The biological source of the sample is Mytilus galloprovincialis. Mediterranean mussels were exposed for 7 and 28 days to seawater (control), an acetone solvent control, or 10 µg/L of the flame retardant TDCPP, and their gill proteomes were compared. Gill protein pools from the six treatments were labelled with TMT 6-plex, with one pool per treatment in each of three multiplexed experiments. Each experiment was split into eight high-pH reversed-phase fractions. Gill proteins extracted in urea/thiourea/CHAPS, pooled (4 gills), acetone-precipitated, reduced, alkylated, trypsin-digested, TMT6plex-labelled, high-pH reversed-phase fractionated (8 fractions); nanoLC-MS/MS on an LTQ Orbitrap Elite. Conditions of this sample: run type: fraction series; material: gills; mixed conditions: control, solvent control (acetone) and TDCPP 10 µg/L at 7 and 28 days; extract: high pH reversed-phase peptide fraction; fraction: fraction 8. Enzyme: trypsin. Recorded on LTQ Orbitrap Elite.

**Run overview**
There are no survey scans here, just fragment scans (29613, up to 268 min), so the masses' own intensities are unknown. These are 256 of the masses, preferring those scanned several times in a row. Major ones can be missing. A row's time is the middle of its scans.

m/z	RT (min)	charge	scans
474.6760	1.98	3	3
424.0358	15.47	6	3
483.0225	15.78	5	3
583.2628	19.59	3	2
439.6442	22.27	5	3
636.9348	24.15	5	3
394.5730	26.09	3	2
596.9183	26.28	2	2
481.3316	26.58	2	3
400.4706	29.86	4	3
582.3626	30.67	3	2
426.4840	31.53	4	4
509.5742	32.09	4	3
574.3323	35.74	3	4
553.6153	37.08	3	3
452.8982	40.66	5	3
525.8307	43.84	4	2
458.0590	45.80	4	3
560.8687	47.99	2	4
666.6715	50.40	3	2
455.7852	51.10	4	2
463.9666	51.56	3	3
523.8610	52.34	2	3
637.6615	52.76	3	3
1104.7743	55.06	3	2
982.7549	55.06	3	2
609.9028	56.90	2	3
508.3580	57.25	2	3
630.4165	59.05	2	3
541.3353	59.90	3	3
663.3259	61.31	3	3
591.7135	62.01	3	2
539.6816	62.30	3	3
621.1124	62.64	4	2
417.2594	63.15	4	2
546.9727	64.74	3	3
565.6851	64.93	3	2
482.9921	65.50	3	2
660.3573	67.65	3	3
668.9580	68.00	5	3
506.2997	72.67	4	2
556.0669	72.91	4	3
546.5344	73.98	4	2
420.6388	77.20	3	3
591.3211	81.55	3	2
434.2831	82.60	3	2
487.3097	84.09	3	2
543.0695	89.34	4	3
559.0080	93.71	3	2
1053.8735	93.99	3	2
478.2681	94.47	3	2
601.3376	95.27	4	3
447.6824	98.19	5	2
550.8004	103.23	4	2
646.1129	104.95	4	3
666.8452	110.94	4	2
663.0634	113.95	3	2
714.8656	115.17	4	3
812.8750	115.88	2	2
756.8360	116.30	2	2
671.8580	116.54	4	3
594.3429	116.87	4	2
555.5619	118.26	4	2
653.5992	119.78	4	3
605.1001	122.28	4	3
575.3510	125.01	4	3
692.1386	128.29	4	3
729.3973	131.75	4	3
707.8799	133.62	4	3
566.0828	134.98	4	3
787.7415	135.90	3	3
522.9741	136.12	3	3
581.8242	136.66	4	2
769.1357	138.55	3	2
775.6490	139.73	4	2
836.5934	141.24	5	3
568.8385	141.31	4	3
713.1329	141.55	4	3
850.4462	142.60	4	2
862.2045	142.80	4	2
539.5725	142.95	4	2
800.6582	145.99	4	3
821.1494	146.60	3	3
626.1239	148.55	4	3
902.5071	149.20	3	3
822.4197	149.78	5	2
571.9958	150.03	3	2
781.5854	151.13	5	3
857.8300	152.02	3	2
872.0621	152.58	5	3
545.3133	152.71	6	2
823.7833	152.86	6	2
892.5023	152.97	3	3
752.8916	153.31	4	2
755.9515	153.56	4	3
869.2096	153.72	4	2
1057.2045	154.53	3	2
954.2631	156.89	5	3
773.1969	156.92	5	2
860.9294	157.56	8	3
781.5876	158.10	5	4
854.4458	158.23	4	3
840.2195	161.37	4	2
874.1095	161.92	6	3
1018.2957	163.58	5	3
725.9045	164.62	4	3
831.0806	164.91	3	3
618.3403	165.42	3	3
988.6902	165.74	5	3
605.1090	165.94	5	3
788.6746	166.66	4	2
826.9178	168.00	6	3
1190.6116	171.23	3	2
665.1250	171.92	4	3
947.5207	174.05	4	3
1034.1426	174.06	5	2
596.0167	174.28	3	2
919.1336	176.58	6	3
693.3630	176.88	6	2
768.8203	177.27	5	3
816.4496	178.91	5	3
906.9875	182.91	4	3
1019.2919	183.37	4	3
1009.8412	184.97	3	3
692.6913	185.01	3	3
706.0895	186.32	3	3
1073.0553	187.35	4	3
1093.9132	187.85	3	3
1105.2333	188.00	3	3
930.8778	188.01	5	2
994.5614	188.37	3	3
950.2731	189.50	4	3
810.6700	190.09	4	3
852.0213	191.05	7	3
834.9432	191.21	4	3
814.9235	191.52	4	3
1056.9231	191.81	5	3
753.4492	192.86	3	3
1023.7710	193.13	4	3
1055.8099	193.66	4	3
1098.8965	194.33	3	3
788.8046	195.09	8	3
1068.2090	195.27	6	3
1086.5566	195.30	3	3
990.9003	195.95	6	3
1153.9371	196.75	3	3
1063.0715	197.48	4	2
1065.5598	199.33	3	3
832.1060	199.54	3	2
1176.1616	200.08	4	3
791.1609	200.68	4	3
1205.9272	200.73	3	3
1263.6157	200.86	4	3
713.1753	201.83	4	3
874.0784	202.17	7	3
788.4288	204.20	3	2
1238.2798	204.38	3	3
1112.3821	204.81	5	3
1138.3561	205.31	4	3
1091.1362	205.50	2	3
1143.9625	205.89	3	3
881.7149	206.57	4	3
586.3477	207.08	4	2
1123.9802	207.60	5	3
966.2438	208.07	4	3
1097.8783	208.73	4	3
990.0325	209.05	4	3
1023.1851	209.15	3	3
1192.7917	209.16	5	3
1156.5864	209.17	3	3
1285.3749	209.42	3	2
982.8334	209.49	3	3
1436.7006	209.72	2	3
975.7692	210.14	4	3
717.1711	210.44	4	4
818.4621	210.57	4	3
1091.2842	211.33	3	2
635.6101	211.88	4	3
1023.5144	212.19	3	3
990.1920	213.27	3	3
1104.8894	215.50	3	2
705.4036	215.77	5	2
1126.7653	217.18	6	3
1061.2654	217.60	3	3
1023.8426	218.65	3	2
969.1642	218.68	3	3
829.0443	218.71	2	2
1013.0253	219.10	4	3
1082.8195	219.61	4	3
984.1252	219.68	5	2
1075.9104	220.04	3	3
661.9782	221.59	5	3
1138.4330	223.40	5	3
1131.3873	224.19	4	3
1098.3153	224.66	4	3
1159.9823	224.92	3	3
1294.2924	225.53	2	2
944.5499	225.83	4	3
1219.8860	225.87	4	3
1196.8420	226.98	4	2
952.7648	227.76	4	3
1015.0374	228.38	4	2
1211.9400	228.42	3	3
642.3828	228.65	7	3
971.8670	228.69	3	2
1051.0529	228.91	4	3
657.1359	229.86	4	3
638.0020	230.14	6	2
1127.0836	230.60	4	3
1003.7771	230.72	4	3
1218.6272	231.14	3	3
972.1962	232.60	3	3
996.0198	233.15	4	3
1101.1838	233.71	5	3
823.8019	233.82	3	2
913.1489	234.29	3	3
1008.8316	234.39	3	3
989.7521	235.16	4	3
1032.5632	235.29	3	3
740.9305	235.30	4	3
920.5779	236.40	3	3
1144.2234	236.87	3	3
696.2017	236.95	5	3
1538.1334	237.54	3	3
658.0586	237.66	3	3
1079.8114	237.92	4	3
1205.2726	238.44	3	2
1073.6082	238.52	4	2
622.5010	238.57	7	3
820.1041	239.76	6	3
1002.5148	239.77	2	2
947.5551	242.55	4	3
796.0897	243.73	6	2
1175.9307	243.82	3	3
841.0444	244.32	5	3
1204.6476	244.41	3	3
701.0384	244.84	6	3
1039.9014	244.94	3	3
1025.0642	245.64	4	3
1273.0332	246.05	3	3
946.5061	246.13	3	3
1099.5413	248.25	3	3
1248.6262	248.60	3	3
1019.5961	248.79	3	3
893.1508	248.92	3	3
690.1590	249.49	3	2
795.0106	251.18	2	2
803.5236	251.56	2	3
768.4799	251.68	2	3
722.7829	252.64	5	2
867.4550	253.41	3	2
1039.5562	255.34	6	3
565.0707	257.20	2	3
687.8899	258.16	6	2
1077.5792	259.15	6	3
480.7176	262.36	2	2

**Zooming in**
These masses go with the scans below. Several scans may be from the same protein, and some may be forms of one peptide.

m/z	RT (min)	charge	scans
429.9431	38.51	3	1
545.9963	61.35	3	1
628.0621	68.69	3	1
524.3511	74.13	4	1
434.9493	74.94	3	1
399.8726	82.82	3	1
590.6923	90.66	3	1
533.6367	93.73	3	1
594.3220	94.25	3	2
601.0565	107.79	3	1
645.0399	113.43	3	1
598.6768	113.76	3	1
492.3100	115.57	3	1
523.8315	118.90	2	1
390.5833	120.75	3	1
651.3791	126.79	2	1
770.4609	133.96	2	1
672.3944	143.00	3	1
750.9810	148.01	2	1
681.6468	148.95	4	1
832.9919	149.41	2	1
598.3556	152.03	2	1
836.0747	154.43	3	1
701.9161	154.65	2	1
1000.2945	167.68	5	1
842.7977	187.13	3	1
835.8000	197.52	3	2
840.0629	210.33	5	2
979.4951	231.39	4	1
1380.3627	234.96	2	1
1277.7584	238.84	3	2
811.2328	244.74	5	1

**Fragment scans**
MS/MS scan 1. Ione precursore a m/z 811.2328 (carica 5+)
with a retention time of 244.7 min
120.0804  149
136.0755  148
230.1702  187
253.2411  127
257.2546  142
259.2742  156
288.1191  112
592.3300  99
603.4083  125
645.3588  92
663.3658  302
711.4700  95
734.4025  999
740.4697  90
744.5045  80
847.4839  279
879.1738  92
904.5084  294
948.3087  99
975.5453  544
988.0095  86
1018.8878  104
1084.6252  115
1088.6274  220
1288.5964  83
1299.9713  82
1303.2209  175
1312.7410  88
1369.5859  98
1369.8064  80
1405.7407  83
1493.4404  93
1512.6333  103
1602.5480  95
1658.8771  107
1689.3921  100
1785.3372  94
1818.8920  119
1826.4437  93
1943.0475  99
Peak annotations: [(603.4083, "y3"), (740.4697, "y4"), (1084.6252, "y7"), (592.3300, "b3"), (663.3658, "b4"), (734.4025, "b5"), (847.4839, "b6"), (904.5084, "b7"), (975.5453, "b8"), (1088.6274, "b9"), (645.3588, "b4-18"), (288.1191, "int. EAS"), (120.0804, "Imm-F"), (136.0755, "Imm-Y"), (230.1702, "tag ion")]
Best candidate: [+229.1629]-FQSAAIGALQEASEAYLVGLFEDTNLC[+57.0215]AIHAK[+229.1629]R
Probability: 90%

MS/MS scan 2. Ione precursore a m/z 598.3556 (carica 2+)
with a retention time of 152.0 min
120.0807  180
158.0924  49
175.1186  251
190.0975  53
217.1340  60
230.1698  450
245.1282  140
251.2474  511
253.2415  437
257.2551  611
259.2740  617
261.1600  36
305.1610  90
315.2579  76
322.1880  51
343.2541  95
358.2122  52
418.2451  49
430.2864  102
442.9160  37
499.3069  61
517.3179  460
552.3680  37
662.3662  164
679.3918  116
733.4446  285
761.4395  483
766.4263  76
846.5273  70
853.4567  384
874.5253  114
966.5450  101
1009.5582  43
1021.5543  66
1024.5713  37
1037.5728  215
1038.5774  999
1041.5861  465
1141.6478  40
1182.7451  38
Peak annotations: [(175.1186, "y1"), (322.1880, "y2"), (679.3918, "y5"), (766.4263, "y6"), (853.4567, "y7"), (343.2541, "b1"), (430.2864, "b2"), (517.3179, "b3"), (761.4395, "b5"), (874.5253, "b6"), (158.0924, "y1-17"), (305.1610, "y2-17"), (418.2451, "y3-17"), (662.3662, "y5-17"), (499.3069, "b3-18"), (315.2579, "a1"), (733.4446, "a5"), (846.5273, "a6"), (358.2122, "int. PFL"), (120.0807, "Imm-F"), (230.1698, "tag ion")]
Best candidate: [+229.1629]-ISSPFLFR
Probability: 99%

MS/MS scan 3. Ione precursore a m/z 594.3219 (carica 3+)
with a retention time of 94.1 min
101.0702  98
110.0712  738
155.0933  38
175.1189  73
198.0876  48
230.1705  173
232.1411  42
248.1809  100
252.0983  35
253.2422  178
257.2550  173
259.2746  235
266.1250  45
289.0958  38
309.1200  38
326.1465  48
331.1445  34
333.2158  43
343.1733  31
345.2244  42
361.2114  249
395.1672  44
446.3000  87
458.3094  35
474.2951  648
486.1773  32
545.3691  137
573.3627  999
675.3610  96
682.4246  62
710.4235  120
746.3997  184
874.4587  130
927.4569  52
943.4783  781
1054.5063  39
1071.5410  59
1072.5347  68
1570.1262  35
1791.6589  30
Peak annotations: none
Best candidate: unassigned

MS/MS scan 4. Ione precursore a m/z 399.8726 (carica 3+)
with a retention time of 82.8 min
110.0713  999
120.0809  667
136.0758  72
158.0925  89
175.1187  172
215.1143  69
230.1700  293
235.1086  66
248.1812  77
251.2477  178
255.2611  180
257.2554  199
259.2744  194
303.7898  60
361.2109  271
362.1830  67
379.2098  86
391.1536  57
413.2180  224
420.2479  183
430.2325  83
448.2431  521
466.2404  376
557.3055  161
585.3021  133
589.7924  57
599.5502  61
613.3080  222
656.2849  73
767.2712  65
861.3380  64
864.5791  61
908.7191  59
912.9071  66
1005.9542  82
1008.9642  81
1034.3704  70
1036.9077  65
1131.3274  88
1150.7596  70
Peak annotations: [(175.1187, "y1"), (379.2098, "y3"), (466.2404, "y4"), (613.3080, "y5"), (361.2109, "b1"), (448.2431, "b2"), (585.3021, "b3"), (158.0925, "y1-17"), (215.1143, "y2-17"), (362.1830, "y3-17"), (430.2325, "b2-18"), (420.2479, "a2"), (557.3055, "a3"), (235.1086, "int. FS"), (110.0713, "Imm-H"), (120.0809, "Imm-F"), (230.1700, "tag ion")]
Best candidate: [+229.1629]-MSHFSFGR
Probability: 99%

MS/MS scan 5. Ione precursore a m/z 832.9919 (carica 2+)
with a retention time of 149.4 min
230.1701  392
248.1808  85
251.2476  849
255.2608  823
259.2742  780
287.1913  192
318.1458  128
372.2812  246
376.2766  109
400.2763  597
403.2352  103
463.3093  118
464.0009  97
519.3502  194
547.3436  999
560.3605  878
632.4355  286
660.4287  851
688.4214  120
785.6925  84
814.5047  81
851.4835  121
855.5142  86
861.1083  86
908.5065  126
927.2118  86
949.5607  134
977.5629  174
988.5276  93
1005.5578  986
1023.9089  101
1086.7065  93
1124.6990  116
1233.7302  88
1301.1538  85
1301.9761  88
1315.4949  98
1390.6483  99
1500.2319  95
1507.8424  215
Peak annotations: [(376.2766, "y1"), (463.3093, "y2"), (560.3605, "y3"), (688.4214, "y4"), (851.4835, "y5"), (908.5065, "y6"), (1005.5578, "y7"), (287.1913, "b1"), (400.2763, "b2"), (547.3436, "b3"), (660.4287, "b4"), (814.5047, "b6"), (977.5629, "b7"), (988.5276, "y7-17"), (372.2812, "a2"), (519.3502, "a3"), (632.4355, "a4"), (318.1458, "int. PGY"), (230.1701, "tag ion")]
Best candidate: [+229.1629]-GLFLPGYQPSK[+229.1629]
Probability: 99%

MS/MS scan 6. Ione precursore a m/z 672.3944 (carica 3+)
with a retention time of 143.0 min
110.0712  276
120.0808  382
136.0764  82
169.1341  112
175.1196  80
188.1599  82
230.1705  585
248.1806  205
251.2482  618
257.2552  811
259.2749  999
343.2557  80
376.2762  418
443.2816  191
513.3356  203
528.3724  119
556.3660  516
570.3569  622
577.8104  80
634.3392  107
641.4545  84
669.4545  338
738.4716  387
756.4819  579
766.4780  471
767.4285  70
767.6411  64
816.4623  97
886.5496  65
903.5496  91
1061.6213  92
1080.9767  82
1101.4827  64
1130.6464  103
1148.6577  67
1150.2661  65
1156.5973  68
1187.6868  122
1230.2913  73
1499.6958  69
Peak annotations: [(376.2762, "y1"), (513.3356, "y2"), (570.3569, "y3"), (766.4780, "y5"), (443.2816, "b2"), (556.3660, "b3"), (669.4545, "b4"), (756.4819, "b5"), (903.5496, "b6"), (1061.6213, "b8"), (1148.6577, "b9"), (738.4716, "b5-18"), (1130.6464, "b9-18"), (528.3724, "a3"), (641.4545, "a4"), (110.0712, "Imm-H"), (120.0808, "Imm-F"), (230.1705, "tag ion")]
Best candidate: [+229.1629]-VNLLSFTGSTPVGHK[+229.1629]
Probability: 99%

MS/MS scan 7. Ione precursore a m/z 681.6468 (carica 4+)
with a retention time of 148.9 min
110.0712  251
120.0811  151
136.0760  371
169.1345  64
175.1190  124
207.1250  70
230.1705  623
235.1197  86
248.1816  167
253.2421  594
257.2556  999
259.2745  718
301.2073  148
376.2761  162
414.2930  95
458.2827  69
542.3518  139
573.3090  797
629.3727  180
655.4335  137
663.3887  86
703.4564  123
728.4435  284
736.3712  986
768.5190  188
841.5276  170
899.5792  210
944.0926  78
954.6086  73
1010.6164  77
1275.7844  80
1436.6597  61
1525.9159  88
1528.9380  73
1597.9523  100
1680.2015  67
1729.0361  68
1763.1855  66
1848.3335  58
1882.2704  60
Peak annotations: [(175.1190, "y1"), (629.3727, "y6"), (728.4435, "y7"), (841.5276, "y8"), (954.6086, "y9"), (458.2827, "b2"), (573.3090, "b3"), (736.3712, "b4"), (110.0712, "Imm-H"), (136.0760, "Imm-Y"), (230.1705, "tag ion")]
Best candidate: [+229.1629]-IDDYPHAVGK[+229.1629]NTLLVAALQAR
Probability: 90%

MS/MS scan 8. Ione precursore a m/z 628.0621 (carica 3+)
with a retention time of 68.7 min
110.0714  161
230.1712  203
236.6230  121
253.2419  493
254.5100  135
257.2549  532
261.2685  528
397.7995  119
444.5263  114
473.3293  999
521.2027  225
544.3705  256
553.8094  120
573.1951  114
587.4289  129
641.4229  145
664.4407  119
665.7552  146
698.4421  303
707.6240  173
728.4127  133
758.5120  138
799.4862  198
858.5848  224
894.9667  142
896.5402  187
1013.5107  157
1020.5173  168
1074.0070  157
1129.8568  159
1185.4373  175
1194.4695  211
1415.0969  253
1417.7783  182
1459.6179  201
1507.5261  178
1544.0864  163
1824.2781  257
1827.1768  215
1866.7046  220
Peak annotations: [(473.3293, "y2"), (544.3705, "y3"), (641.4229, "y4"), (698.4421, "y5"), (799.4862, "y6"), (896.5402, "y7"), (587.4289, "b1"), (858.5848, "b4"), (230.1712, "tag ion")]
Best candidate: [+229.1629]-K[+229.1629]IASQPTGPAPK[+229.1629]
Probability: 99%

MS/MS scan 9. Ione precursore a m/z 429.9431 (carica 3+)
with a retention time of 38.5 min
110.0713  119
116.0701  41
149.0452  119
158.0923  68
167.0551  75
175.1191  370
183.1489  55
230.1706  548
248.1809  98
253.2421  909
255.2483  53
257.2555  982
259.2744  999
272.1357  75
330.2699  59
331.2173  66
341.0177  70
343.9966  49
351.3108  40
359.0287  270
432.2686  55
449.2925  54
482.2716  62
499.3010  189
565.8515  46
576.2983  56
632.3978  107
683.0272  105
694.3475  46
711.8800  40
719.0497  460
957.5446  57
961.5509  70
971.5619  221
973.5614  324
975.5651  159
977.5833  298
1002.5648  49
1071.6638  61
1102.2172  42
Peak annotations: [(175.1191, "y1"), (499.3010, "y4"), (331.2173, "b1"), (432.2686, "b2"), (158.0923, "y1-17"), (272.1357, "y2-17"), (482.2716, "y4-17"), (230.1706, "tag ion")]
Best candidate: [+229.1629]-TTK[+229.1629]PLNR
Probability: 90%

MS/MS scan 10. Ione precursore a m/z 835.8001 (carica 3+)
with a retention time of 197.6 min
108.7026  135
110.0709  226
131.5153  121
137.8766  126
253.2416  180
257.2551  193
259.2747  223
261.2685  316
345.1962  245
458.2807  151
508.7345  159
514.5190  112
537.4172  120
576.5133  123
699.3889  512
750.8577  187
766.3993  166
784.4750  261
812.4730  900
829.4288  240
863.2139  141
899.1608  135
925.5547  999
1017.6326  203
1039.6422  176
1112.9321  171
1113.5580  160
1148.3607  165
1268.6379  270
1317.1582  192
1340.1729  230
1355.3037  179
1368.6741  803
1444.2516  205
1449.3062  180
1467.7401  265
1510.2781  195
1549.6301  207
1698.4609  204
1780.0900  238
Peak annotations: [(829.4288, "y7"), (1113.5580, "y9"), (1368.6741, "y12"), (1467.7401, "y13"), (345.1962, "b1"), (458.2807, "b2"), (699.3889, "b5"), (812.4730, "b6"), (925.5547, "b7"), (784.4750, "a6"), (110.0709, "Imm-H")]
Best candidate: [+229.1629]-DLPSGLLLVTGPFHLNGC[+57.0215]PLR
Probability: 90%

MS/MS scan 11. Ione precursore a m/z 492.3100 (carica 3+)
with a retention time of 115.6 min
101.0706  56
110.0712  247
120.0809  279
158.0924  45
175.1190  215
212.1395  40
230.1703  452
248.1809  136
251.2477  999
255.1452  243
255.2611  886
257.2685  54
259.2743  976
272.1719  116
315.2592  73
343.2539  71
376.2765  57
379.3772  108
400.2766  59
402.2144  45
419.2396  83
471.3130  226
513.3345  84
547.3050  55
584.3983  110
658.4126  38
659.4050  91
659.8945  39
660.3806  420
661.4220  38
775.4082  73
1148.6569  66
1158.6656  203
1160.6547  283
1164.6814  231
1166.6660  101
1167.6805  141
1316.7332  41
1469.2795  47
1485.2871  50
Peak annotations: [(175.1190, "y1"), (272.1719, "y2"), (419.2396, "y3"), (660.3806, "y5"), (775.4082, "y6"), (343.2539, "b1"), (158.0924, "y1-17"), (255.1452, "y2-17"), (402.2144, "y3-17"), (315.2592, "a1"), (101.0706, "Imm-Q"), (120.0809, "Imm-F"), (230.1703, "tag ion")]
Best candidate: [+229.1629]-LK[+229.1629]DLQFPR
Probability: 99%

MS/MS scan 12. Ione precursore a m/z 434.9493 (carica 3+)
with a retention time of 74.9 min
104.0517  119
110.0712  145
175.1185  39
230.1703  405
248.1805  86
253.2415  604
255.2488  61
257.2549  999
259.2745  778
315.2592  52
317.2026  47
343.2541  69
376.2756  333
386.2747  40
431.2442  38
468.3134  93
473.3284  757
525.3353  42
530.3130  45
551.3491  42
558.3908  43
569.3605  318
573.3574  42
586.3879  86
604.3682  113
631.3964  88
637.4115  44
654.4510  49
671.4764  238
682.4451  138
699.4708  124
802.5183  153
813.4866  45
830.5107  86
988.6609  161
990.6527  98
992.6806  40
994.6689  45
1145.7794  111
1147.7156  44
Peak annotations: [(376.2756, "y1"), (473.3284, "y2"), (604.3682, "y3"), (386.2747, "b1"), (586.3879, "b3"), (699.4708, "b4"), (830.5107, "b5"), (468.3134, "b2-17"), (569.3605, "b3-17"), (682.4451, "b4-17"), (813.4866, "b5-17"), (558.3908, "a3"), (671.4764, "a4"), (802.5183, "a5"), (104.0517, "Imm-M"), (230.1703, "tag ion")]
Best candidate: [+229.1629]-RVTIMPK[+229.1629]
Probability: 99%

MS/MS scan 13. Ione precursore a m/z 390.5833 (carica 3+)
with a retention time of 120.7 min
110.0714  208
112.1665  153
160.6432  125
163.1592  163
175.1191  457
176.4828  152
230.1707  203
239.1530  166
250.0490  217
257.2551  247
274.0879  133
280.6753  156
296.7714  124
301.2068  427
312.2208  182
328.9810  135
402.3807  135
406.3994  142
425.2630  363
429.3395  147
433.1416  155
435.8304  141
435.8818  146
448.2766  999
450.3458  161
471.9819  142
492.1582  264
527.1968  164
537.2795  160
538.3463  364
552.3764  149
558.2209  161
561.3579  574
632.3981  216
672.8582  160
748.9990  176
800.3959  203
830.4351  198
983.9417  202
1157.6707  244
Peak annotations: [(175.1191, "y1"), (425.2630, "y3"), (538.3463, "y4"), (301.2068, "b1"), (448.2766, "b2"), (561.3579, "b3"), (632.3981, "b4"), (110.0714, "Imm-H"), (230.1707, "tag ion")]
Best candidate: [+229.1629]-AFLAIIHR
Probability: 99%

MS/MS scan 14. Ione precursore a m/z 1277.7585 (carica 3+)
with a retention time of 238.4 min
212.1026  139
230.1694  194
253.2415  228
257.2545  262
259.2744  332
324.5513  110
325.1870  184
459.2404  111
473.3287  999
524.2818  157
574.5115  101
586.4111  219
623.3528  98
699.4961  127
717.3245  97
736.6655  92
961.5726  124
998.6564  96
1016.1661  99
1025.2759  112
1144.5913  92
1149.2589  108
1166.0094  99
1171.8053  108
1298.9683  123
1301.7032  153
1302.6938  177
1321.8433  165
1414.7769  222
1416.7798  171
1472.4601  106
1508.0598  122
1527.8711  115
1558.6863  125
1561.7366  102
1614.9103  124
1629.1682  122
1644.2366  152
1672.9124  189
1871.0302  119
Peak annotations: [(473.3287, "y2"), (586.4111, "y3"), (699.4961, "y4"), (1321.8433, "y10"), (459.2404, "b2"), (717.3245, "b4"), (1301.7032, "b7"), (1527.8711, "b9"), (1614.9103, "b10"), (325.1870, "int. LPN"), (524.2818, "int. PNIQA"), (623.3528, "int. PNIQAV"), (230.1694, "tag ion")]
Best candidate: [+229.1629]-NDEELNK[+229.1629]LLSGVTIAQGGVLPNIQAVLLPK[+229.1629]
Probability: 90%

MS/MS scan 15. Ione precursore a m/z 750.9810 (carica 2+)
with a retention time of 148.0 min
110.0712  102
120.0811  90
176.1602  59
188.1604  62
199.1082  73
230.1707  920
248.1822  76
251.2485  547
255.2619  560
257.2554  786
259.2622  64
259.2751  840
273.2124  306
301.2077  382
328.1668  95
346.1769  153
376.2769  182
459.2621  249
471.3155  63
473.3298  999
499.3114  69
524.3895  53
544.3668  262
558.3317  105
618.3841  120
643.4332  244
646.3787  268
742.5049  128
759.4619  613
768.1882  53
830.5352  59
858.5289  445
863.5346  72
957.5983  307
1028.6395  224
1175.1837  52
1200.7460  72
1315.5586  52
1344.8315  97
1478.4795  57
Peak annotations: [(376.2769, "y1"), (473.3298, "y2"), (544.3668, "y3"), (643.4332, "y4"), (742.5049, "y5"), (301.2077, "b1"), (499.3114, "b3"), (646.3787, "b4"), (759.4619, "b5"), (858.5289, "b6"), (957.5983, "b7"), (1028.6395, "b8"), (273.2124, "a1"), (471.3155, "a3"), (618.3841, "a4"), (830.5352, "a6"), (199.1082, "int. PT"), (328.1668, "int. PTF-18"), (346.1769, "int. PTF"), (459.2621, "int. PTFL"), (558.3317, "int. PTFLV"), (120.0811, "Imm-F"), (230.1707, "tag ion")]
Best candidate: [+229.1629]-APTFLVVAPK[+229.1629]
Probability: 99%

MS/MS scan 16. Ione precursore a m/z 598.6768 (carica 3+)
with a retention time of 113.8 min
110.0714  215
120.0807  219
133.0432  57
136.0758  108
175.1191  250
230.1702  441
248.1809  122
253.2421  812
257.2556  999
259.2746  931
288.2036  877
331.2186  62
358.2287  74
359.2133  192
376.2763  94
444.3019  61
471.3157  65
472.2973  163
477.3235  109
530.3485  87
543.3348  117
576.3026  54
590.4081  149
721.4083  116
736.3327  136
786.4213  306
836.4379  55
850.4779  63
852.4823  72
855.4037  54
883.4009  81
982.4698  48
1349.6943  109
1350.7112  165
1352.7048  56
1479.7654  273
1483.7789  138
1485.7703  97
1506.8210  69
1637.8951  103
Peak annotations: [(175.1191, "y1"), (288.2036, "y2"), (359.2133, "b1"), (472.2973, "b2"), (543.3348, "b3"), (786.4213, "b5"), (1506.8210, "b9"), (331.2186, "a1"), (444.3019, "a2"), (721.4083, "int. DFK[+229.1629]T"), (120.0807, "Imm-F"), (230.1702, "tag ion")]
Best candidate: [+229.1629]-EIAQDFK[+229.1629]TDLR
Probability: 99%

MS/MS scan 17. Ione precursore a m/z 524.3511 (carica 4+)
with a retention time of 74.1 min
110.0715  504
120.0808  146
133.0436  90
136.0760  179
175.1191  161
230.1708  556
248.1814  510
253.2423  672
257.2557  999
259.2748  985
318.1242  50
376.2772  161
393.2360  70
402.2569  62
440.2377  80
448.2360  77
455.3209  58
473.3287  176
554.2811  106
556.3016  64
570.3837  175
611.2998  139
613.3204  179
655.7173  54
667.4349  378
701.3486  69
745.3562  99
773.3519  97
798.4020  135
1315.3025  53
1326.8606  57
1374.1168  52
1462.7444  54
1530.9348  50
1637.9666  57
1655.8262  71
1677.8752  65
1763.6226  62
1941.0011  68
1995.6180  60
Peak annotations: [(376.2772, "y1"), (473.3287, "y2"), (570.3837, "y3"), (667.4349, "y4"), (402.2569, "b2"), (455.3209, "y2-18"), (230.1708, "tag ion")]
Best candidate: [+229.1629]-ATITK[+229.1629]PK[+229.1629]PPPK[+229.1629]
Probability: 90%

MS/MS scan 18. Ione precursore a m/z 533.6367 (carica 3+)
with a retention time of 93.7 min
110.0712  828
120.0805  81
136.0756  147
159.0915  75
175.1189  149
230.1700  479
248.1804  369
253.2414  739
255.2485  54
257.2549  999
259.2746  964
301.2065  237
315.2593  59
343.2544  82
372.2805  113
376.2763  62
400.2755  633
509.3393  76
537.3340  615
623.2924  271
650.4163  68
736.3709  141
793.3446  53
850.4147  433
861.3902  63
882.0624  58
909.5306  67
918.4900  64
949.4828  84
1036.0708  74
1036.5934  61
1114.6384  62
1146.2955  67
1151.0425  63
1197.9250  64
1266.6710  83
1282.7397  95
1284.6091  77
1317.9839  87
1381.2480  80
Peak annotations: [(175.1189, "y1"), (623.2924, "y5"), (736.3709, "y6"), (850.4147, "y7"), (949.4828, "y8"), (301.2065, "b1"), (400.2755, "b2"), (537.3340, "b3"), (650.4163, "b4"), (372.2805, "a2"), (509.3393, "a3"), (110.0712, "Imm-H"), (136.0756, "Imm-Y"), (230.1700, "tag ion")]
Best candidate: [+229.1629]-AVHLVNLGYNNR
Probability: 99%

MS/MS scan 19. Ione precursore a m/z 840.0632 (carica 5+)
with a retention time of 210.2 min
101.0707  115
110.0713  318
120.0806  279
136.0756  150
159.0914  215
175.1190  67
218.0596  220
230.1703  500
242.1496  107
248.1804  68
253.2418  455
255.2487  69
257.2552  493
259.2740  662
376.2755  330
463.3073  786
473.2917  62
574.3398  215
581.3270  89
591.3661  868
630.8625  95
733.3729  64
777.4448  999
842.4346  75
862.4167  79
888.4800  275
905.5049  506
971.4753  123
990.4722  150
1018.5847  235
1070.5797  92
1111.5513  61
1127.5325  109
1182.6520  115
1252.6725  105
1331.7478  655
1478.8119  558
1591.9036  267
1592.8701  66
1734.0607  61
Peak annotations: [(376.2755, "y1"), (463.3073, "y2"), (591.3661, "y3"), (777.4448, "y4"), (905.5049, "y5"), (1018.5847, "y6"), (1252.6725, "y8"), (581.3270, "b7(2+)"), (630.8625, "b8(2+)"), (1331.7478, "b9"), (1478.8119, "b10"), (1591.9036, "b11"), (574.3398, "y3-17"), (888.4800, "y5-17"), (242.1496, "int. IQ"), (473.2917, "int. K[+229.1629]D"), (733.3729, "int. EMK[+229.1629]D"), (101.0707, "Imm-Q"), (110.0713, "Imm-H"), (120.0806, "Imm-F"), (136.0756, "Imm-Y"), (159.0914, "Imm-W"), (230.1703, "tag ion")]
Best candidate: [+229.1629]-LK[+229.1629]GDSSDVAFIQEEMK[+229.1629]DHLLAYLQWQSK[+229.1629]
Probability: 90%

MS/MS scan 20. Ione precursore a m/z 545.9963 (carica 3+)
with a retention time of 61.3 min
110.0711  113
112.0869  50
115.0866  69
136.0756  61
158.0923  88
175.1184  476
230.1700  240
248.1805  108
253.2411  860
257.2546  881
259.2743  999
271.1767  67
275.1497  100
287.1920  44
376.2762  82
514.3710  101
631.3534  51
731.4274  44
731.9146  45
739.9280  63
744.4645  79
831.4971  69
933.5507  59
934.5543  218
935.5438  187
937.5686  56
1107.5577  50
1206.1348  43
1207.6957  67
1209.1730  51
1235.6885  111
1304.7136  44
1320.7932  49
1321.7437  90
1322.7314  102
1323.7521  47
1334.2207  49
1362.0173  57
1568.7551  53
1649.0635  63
Peak annotations: [(175.1184, "y1"), (514.3710, "y4"), (744.4645, "y6"), (831.4971, "y7"), (1235.6885, "b8"), (731.4274, "b10(2+)"), (158.0923, "y1-17"), (271.1767, "y2-17"), (731.9146, "y10-17(2+)"), (1207.6957, "a8"), (112.0869, "Imm-R-17"), (136.0756, "Imm-Y"), (230.1700, "tag ion")]
Best candidate: RYQK[+229.1629]STELLIR
Probability: 99%

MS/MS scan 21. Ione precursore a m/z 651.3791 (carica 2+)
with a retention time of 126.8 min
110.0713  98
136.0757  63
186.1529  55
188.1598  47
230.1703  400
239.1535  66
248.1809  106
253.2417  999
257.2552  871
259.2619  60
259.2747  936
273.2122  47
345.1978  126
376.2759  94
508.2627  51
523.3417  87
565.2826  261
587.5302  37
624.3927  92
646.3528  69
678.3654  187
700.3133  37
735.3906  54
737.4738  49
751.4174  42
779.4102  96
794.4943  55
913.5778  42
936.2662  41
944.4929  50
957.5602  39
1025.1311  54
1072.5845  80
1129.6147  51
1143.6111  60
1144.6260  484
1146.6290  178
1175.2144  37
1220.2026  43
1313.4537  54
Peak annotations: [(376.2759, "y1"), (523.3417, "y2"), (624.3927, "y3"), (737.4738, "y4"), (565.2826, "b3"), (678.3654, "b4"), (779.4102, "b5"), (751.4174, "a5"), (136.0757, "Imm-Y"), (230.1703, "tag ion")]
Best candidate: [+229.1629]-GYDLTFK[+229.1629]
Probability: 90%

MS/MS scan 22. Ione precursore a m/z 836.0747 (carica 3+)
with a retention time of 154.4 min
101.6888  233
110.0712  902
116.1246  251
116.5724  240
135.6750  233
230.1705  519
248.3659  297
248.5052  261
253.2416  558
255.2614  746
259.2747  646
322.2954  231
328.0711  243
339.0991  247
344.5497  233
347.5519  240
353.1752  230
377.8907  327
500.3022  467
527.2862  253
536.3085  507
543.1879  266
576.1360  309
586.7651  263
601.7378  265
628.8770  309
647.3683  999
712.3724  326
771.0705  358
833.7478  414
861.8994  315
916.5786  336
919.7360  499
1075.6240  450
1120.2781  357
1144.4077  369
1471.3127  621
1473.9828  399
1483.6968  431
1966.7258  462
Peak annotations: [(536.3085, "y2"), (861.8994, "y12(2+)"), (500.3022, "b3"), (647.3683, "b4"), (110.0712, "Imm-H"), (230.1705, "tag ion")]
Best candidate: [+229.1629]-QAAFHAMAEFYQSC[+57.0215]VC[+57.0215]K[+229.1629]
Probability: 90%

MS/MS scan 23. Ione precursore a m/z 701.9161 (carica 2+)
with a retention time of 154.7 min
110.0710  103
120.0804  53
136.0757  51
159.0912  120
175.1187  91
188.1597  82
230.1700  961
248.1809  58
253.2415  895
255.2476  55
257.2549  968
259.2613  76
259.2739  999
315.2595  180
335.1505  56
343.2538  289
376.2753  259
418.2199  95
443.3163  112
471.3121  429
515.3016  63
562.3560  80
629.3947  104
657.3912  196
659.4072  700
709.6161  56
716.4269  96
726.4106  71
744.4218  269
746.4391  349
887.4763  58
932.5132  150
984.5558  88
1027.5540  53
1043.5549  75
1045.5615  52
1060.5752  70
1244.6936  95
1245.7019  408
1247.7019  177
Peak annotations: [(376.2753, "y1"), (562.3560, "y2"), (659.4072, "y3"), (746.4391, "y4"), (932.5132, "y5"), (1060.5752, "y6"), (343.2538, "b1"), (471.3121, "b2"), (657.3912, "b3"), (744.4218, "b4"), (1027.5540, "b6"), (1043.5549, "y6-17"), (726.4106, "b4-18"), (315.2595, "a1"), (443.3163, "a2"), (629.3947, "a3"), (716.4269, "a4"), (159.0912, "Imm-W"), (230.1700, "tag ion")]
Best candidate: [+229.1629]-LQWSPWK[+229.1629]
Probability: 99%

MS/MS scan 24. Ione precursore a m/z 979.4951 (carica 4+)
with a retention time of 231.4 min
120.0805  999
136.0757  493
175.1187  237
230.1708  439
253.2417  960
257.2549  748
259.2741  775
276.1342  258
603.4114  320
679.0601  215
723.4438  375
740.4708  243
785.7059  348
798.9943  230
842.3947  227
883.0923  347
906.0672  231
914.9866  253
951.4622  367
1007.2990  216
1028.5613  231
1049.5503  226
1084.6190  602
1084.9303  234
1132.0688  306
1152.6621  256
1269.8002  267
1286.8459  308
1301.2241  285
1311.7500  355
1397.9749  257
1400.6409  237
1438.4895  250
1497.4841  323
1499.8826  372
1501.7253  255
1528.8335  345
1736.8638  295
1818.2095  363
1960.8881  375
Peak annotations: [(175.1187, "y1"), (603.4114, "y3"), (740.4708, "y4"), (1084.6190, "y7"), (1311.7500, "y9"), (276.1342, "b2"), (951.4622, "b9"), (723.4438, "y4-17"), (120.0805, "Imm-F"), (136.0757, "Imm-Y"), (230.1708, "tag ion")]
Best candidate: FQSSAVM[+15.9949]ALQEASEAYLVGLFEDTNLC[+57.0215]AIHAK[+229.1629]R
Probability: 60%
Other contenders: none of these (prob. 40%)

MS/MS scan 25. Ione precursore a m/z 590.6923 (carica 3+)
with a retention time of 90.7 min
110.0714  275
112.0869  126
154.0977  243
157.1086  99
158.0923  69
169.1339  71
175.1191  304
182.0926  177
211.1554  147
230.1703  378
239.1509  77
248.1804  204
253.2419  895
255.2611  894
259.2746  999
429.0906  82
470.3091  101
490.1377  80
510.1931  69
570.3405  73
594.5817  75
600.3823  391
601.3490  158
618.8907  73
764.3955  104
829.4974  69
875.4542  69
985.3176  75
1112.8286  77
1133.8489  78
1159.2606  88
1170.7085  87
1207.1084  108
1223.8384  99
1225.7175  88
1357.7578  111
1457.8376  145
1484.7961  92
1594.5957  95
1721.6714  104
Peak annotations: [(175.1191, "y1"), (600.3823, "y5"), (470.3091, "b4"), (601.3490, "b5"), (157.1086, "y1-18"), (158.0923, "y1-17"), (239.1509, "b2-17"), (112.0869, "Imm-R-17"), (230.1703, "tag ion")]
Best candidate: RVTIMPK[+229.1629]DIQLAR
Probability: 85%
Other contenders: none of these (prob. 15%)

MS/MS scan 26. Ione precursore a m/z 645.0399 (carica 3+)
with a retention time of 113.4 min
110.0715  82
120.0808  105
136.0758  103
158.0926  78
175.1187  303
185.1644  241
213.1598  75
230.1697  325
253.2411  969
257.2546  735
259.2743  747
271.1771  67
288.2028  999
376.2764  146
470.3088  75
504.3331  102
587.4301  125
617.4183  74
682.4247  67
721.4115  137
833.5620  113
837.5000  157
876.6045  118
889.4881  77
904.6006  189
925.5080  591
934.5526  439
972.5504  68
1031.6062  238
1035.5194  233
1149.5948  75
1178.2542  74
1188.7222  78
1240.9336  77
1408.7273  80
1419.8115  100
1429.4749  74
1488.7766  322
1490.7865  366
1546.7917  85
Against scan 16, the neutral mass is about 139.09 Da heavier. Recurring here: scan 16's y1 and y2. Shifted by that mass: that scan's b3 to 682.4247 (b6 here), b5 to 925.5080 (b8 here).
Peak annotations: [(175.1187, "y1"), (288.2028, "y2"), (213.1598, "b2"), (682.4247, "b6"), (925.5080, "b8"), (158.0926, "y1-17"), (271.1771, "y2-17"), (185.1644, "a2"), (721.4115, "int. DFK[+229.1629]T"), (120.0808, "Imm-F"), (230.1697, "tag ion")]
Best candidate: LVREIAQDFK[+229.1629]TDLR
Probability: 85%
Other contenders: none of these (prob. 15%)

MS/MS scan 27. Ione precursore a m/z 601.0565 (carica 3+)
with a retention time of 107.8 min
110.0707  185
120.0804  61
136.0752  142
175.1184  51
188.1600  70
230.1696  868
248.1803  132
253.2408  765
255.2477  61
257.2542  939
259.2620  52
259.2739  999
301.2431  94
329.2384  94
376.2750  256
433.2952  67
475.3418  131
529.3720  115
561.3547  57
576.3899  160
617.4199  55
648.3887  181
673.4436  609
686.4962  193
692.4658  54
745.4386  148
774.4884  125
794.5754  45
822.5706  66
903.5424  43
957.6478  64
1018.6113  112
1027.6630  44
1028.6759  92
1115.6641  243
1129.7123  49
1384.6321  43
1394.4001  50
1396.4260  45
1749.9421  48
Peak annotations: [(376.2750, "y1"), (475.3418, "y2"), (576.3899, "y3"), (673.4436, "y4"), (774.4884, "y5"), (1018.6113, "y7"), (1115.6641, "y8"), (329.2384, "b1"), (686.4962, "b2"), (1027.6630, "b5"), (903.5424, "y6-18"), (301.2431, "a1"), (120.0804, "Imm-F"), (230.1696, "tag ion")]
Best candidate: [+229.1629]-VK[+229.1629]PPFTPTVK[+229.1629]
Probability: 99%
Looks chimeric with: [+229.1629]-RPLILYAPSGAGK[+229.1629], charge 3, m/z 601.04; its peaks: y2 433.2952, y4 561.3547, y5 648.3887, y6 745.4386, b5 822.5706

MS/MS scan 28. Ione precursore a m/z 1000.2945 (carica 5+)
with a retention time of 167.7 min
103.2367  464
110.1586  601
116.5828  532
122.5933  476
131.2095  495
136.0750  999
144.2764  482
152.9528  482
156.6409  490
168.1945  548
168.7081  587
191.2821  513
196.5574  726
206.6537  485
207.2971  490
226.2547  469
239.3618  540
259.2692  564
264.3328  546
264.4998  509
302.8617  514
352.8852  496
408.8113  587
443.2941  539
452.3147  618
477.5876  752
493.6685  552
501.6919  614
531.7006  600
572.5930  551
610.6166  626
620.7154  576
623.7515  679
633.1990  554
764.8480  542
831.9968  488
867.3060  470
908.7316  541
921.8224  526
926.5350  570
Peak annotations: none
Best candidate: unidentified

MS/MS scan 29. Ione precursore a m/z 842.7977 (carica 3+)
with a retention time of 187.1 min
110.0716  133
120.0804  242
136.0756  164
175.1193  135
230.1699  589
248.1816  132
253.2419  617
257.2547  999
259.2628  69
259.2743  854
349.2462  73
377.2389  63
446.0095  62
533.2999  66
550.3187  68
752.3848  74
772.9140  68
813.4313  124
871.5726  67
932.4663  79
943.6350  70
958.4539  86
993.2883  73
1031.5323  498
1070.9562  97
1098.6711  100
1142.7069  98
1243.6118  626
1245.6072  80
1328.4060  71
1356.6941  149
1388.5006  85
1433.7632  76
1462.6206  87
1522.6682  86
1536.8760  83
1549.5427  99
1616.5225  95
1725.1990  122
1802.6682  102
Peak annotations: [(175.1193, "y1"), (932.4663, "y7"), (1031.5323, "y8"), (1243.6118, "y10"), (1356.6941, "y11"), (377.2389, "b1"), (813.4313, "b5"), (349.2462, "a1"), (120.0804, "Imm-F"), (136.0756, "Imm-Y"), (230.1699, "tag ion")]
Best candidate: [+229.1629]-FSTTFK[+229.1629]LPDVYGVYQFR
Probability: 90%

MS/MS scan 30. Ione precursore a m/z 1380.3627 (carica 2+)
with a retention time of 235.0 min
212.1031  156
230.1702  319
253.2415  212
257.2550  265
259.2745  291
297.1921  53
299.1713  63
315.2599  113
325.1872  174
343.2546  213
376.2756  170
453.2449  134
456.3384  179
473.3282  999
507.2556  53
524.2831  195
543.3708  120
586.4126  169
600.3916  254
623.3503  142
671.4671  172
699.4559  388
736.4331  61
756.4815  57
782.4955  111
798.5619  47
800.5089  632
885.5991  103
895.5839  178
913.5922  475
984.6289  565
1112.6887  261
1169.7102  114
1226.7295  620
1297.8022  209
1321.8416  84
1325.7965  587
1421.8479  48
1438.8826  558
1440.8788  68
Compared with scan 14, this peptide measures about 1071.54 Da lighter. The peaks in common include scan 14's y2, y3 and y10. Moved by the same mass: scan 14's b9 to 456.3384 (b2 here), b10 to 543.3708 (b3 here).
Peak annotations: [(376.2756, "y1"), (473.3282, "y2"), (586.4126, "y3"), (798.5619, "y5"), (1321.8416, "y10"), (343.2546, "b1"), (456.3384, "b2"), (543.3708, "b3"), (600.3916, "b4"), (699.4559, "b5"), (800.5089, "b6"), (913.5922, "b7"), (984.6289, "b8"), (1112.6887, "b9"), (1169.7102, "b10"), (1226.7295, "b11"), (1325.7965, "b12"), (1438.8826, "b13"), (782.4955, "b6-18"), (895.5839, "b7-18"), (1421.8479, "b13-17"), (315.2599, "a1"), (671.4671, "a5"), (885.5991, "a7"), (1297.8022, "a12"), (212.1031, "int. PN"), (299.1713, "int. QAV"), (325.1872, "int. LPN"), (453.2449, "int. PNIQ"), (524.2831, "int. PNIQA"), (623.3503, "int. PNIQAV"), (230.1702, "tag ion")]
Best candidate: [+229.1629]-LLSGVTIAQGGVLPNIQAVLLPK[+229.1629]
Probability: 99%

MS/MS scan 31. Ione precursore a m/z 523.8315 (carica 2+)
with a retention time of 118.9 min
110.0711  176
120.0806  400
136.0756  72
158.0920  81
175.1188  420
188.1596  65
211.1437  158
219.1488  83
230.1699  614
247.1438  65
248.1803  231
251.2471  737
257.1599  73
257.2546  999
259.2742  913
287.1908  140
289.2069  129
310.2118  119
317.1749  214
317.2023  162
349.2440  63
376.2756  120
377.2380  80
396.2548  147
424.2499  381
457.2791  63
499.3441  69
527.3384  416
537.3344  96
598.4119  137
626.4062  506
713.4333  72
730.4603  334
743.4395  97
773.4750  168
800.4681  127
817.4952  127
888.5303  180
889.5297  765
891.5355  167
Peak annotations: [(175.1188, "y1"), (730.4603, "y6"), (317.2023, "b1"), (527.3384, "b3"), (626.4062, "b4"), (773.4750, "b5"), (158.0920, "y1-17"), (257.1599, "y2-17"), (713.4333, "y6-17"), (289.2069, "a1"), (499.3441, "a3"), (598.4119, "a4"), (310.2118, "int. PLV"), (457.2791, "int. PLVF"), (120.0806, "Imm-F"), (230.1699, "tag ion")]
Best candidate: [+229.1629]-SPLVFVR
Probability: 98%

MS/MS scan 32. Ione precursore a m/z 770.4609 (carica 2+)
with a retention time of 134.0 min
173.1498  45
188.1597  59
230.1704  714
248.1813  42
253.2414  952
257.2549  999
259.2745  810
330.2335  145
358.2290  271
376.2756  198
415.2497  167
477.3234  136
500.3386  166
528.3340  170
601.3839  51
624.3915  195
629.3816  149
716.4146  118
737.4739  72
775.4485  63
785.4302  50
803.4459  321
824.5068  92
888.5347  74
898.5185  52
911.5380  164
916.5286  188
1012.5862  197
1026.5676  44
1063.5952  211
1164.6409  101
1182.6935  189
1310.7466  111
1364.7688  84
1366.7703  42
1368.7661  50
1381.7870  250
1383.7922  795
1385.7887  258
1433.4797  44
Peak annotations: [(376.2756, "y1"), (477.3234, "y2"), (624.3915, "y3"), (737.4739, "y4"), (824.5068, "y5"), (911.5380, "y6"), (1012.5862, "y7"), (1182.6935, "y9"), (358.2290, "b1"), (415.2497, "b2"), (528.3340, "b3"), (629.3816, "b4"), (716.4146, "b5"), (803.4459, "b6"), (916.5286, "b7"), (1063.5952, "b8"), (1164.6409, "b9"), (785.4302, "b6-18"), (898.5185, "b7-18"), (330.2335, "a1"), (500.3386, "a3"), (601.3839, "a4"), (775.4485, "a6"), (888.5347, "a7"), (230.1704, "tag ion")]
Best candidate: [+229.1629]-QGLTSSLFTK[+229.1629]
Probability: 99%

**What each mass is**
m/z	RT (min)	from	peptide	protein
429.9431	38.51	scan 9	[+229.1629]-TTK[+229.1629]PLNR	VWFA domain-containing protein (A0A8B6HIP6)
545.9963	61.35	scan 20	RYQK[+229.1629]STELLIR	Histone H2A (A0A8B6F4A1)
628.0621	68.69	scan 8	[+229.1629]-K[+229.1629]IASQPTGPAPK[+229.1629]	Programmed cell death 6-interacting protein (A0A8B6D9E3)
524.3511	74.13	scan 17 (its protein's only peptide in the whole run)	[+229.1629]-ATITK[+229.1629]PK[+229.1629]PPPK[+229.1629]	Upstream activation factor subunit UAF30 (A0A8B6DH22) (rests on one peptide)
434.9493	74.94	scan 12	[+229.1629]-RVTIMPK[+229.1629]	Histone H2A (A0A8B6F4A1)
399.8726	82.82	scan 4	[+229.1629]-MSHFSFGR	Uncharacterized protein (A0A8B6DN46)
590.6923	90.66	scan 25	RVTIMPK[+229.1629]DIQLAR	Histone H2A (A0A8B6F4A1)
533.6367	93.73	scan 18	[+229.1629]-AVHLVNLGYNNR	SH3 domain-containing protein (A0A8B6HA24)
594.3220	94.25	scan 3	unassigned	-
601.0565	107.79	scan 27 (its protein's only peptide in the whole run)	[+229.1629]-VK[+229.1629]PPFTPTVK[+229.1629]	protein kinase C (A0A8B6GV44) (rests on one peptide)
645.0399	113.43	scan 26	LVREIAQDFK[+229.1629]TDLR	Histone H2A (A0A8B6F4A1)
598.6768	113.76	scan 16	[+229.1629]-EIAQDFK[+229.1629]TDLR	Histone H2A (A0A8B6F4A1)
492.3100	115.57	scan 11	[+229.1629]-LK[+229.1629]DLQFPR	Uncharacterized protein (A0A8B6DN46)
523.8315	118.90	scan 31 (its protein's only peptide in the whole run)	[+229.1629]-SPLVFVR	Sodium/potassium-transporting ATPase subunit beta (A0A8B6F795) (rests on one peptide)
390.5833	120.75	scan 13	[+229.1629]-AFLAIIHR	Dystonin (A0A8B6GZS7)
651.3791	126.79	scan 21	[+229.1629]-GYDLTFK[+229.1629]	Dolichyl-diphosphooligosaccharide--protein glycosyltransferase 48 kDa subunit (A0A8B6EYM9)
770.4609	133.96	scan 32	[+229.1629]-QGLTSSLFTK[+229.1629]	aldehyde dehydrogenase (NAD(+)) (A0A8B6G8I1)
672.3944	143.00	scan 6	[+229.1629]-VNLLSFTGSTPVGHK[+229.1629]	aldehyde dehydrogenase (NAD(+)) (A0A8B6G8I1)
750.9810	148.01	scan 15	[+229.1629]-APTFLVVAPK[+229.1629]	CD109 antigen (A0A8B6GYA0)
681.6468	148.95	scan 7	[+229.1629]-IDDYPHAVGK[+229.1629]NTLLVAALQAR	Dolichyl-diphosphooligosaccharide--protein glycosyltransferase 48 kDa subunit (A0A8B6EYM9)
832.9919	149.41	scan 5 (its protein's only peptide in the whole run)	[+229.1629]-GLFLPGYQPSK[+229.1629]	4-hydroxyphenylpyruvate dioxygenase (A0A8B6BF89) (rests on one peptide)
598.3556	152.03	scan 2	[+229.1629]-ISSPFLFR	Dolichyl-diphosphooligosaccharide--protein glycosyltransferase 48 kDa subunit (A0A8B6EYM9)
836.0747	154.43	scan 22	[+229.1629]-QAAFHAMAEFYQSC[+57.0215]VC[+57.0215]K[+229.1629]	Programmed cell death 6-interacting protein (A0A8B6D9E3)
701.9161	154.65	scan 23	[+229.1629]-LQWSPWK[+229.1629]	VWFA domain-containing protein (A0A8B6HIP6)
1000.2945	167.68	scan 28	unassigned	-
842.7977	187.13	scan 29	[+229.1629]-FSTTFK[+229.1629]LPDVYGVYQFR	Dolichyl-diphosphooligosaccharide--protein glycosyltransferase 48 kDa subunit (A0A8B6EYM9)
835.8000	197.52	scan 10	[+229.1629]-DLPSGLLLVTGPFHLNGC[+57.0215]PLR	Large ribosomal subunit protein eL6 (A0A8B6EI40)
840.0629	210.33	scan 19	[+229.1629]-LK[+229.1629]GDSSDVAFIQEEMK[+229.1629]DHLLAYLQWQSK[+229.1629]	SH3 domain-containing protein (A0A8B6HA24)
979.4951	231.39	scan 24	FQSSAVM[+15.9949]ALQEASEAYLVGLFEDTNLC[+57.0215]AIHAK[+229.1629]R (uncertain)	Histone H2A (A0A8B6F4A1), if the peptide is right
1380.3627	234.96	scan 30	[+229.1629]-LLSGVTIAQGGVLPNIQAVLLPK[+229.1629]	Histone H2A (A0A8B6F4A1)
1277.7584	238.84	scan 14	[+229.1629]-NDEELNK[+229.1629]LLSGVTIAQGGVLPNIQAVLLPK[+229.1629]	a variant or close relative of Histone H2A (A0A8B6F4A1)
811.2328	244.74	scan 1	[+229.1629]-FQSAAIGALQEASEAYLVGLFEDTNLC[+57.0215]AIHAK[+229.1629]R	a variant or close relative of Histone H2A (A0A8B6F4A1)

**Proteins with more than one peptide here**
- Scans 1, 12, 14, 16, 20, 25, 26 and 30: 8 peptides of Histone H2A (MGAL_10B000810, A0A8B6F4A1) or of its close relatives. Scan 24 may belong here too.
- Scans 2, 7, 21 and 29: 4 peptides of Dolichyl-diphosphooligosaccharide--protein glycosyltransferase 48 kDa subunit (MGAL_10B064846, A0A8B6EYM9). These scans cover residues 51-57, 171-178, 210-230 and 354-370 of its 447 residues.
- Scans 4 and 11: 2 peptides of Uncharacterized protein (MGAL_10B058228, A0A8B6DN46). These scans cover residues 30-37 and 119-126 of its 180 residues.
- Scans 6 and 32: 2 peptides of aldehyde dehydrogenase (NAD(+)) (MGAL_10B008825, A0A8B6G8I1). These scans cover residues 69-83 and 255-264 of its 274 residues.
- Scans 8 and 22: 2 peptides of Programmed cell death 6-interacting protein (MGAL_10B068196, A0A8B6D9E3). These scans cover residues 250-266 and 715-726 of its 883 residues.
- Scans 9 and 23: 2 peptides of VWFA domain-containing protein (MGAL_10B022924, A0A8B6HIP6). These scans cover residues 541-554 of its 691 residues.
- Scans 18 and 19: 2 peptides of SH3 domain-containing protein (MGAL_10B073607, A0A8B6HA24). These scans cover residues 183-194 and 271-298 of its 916 residues.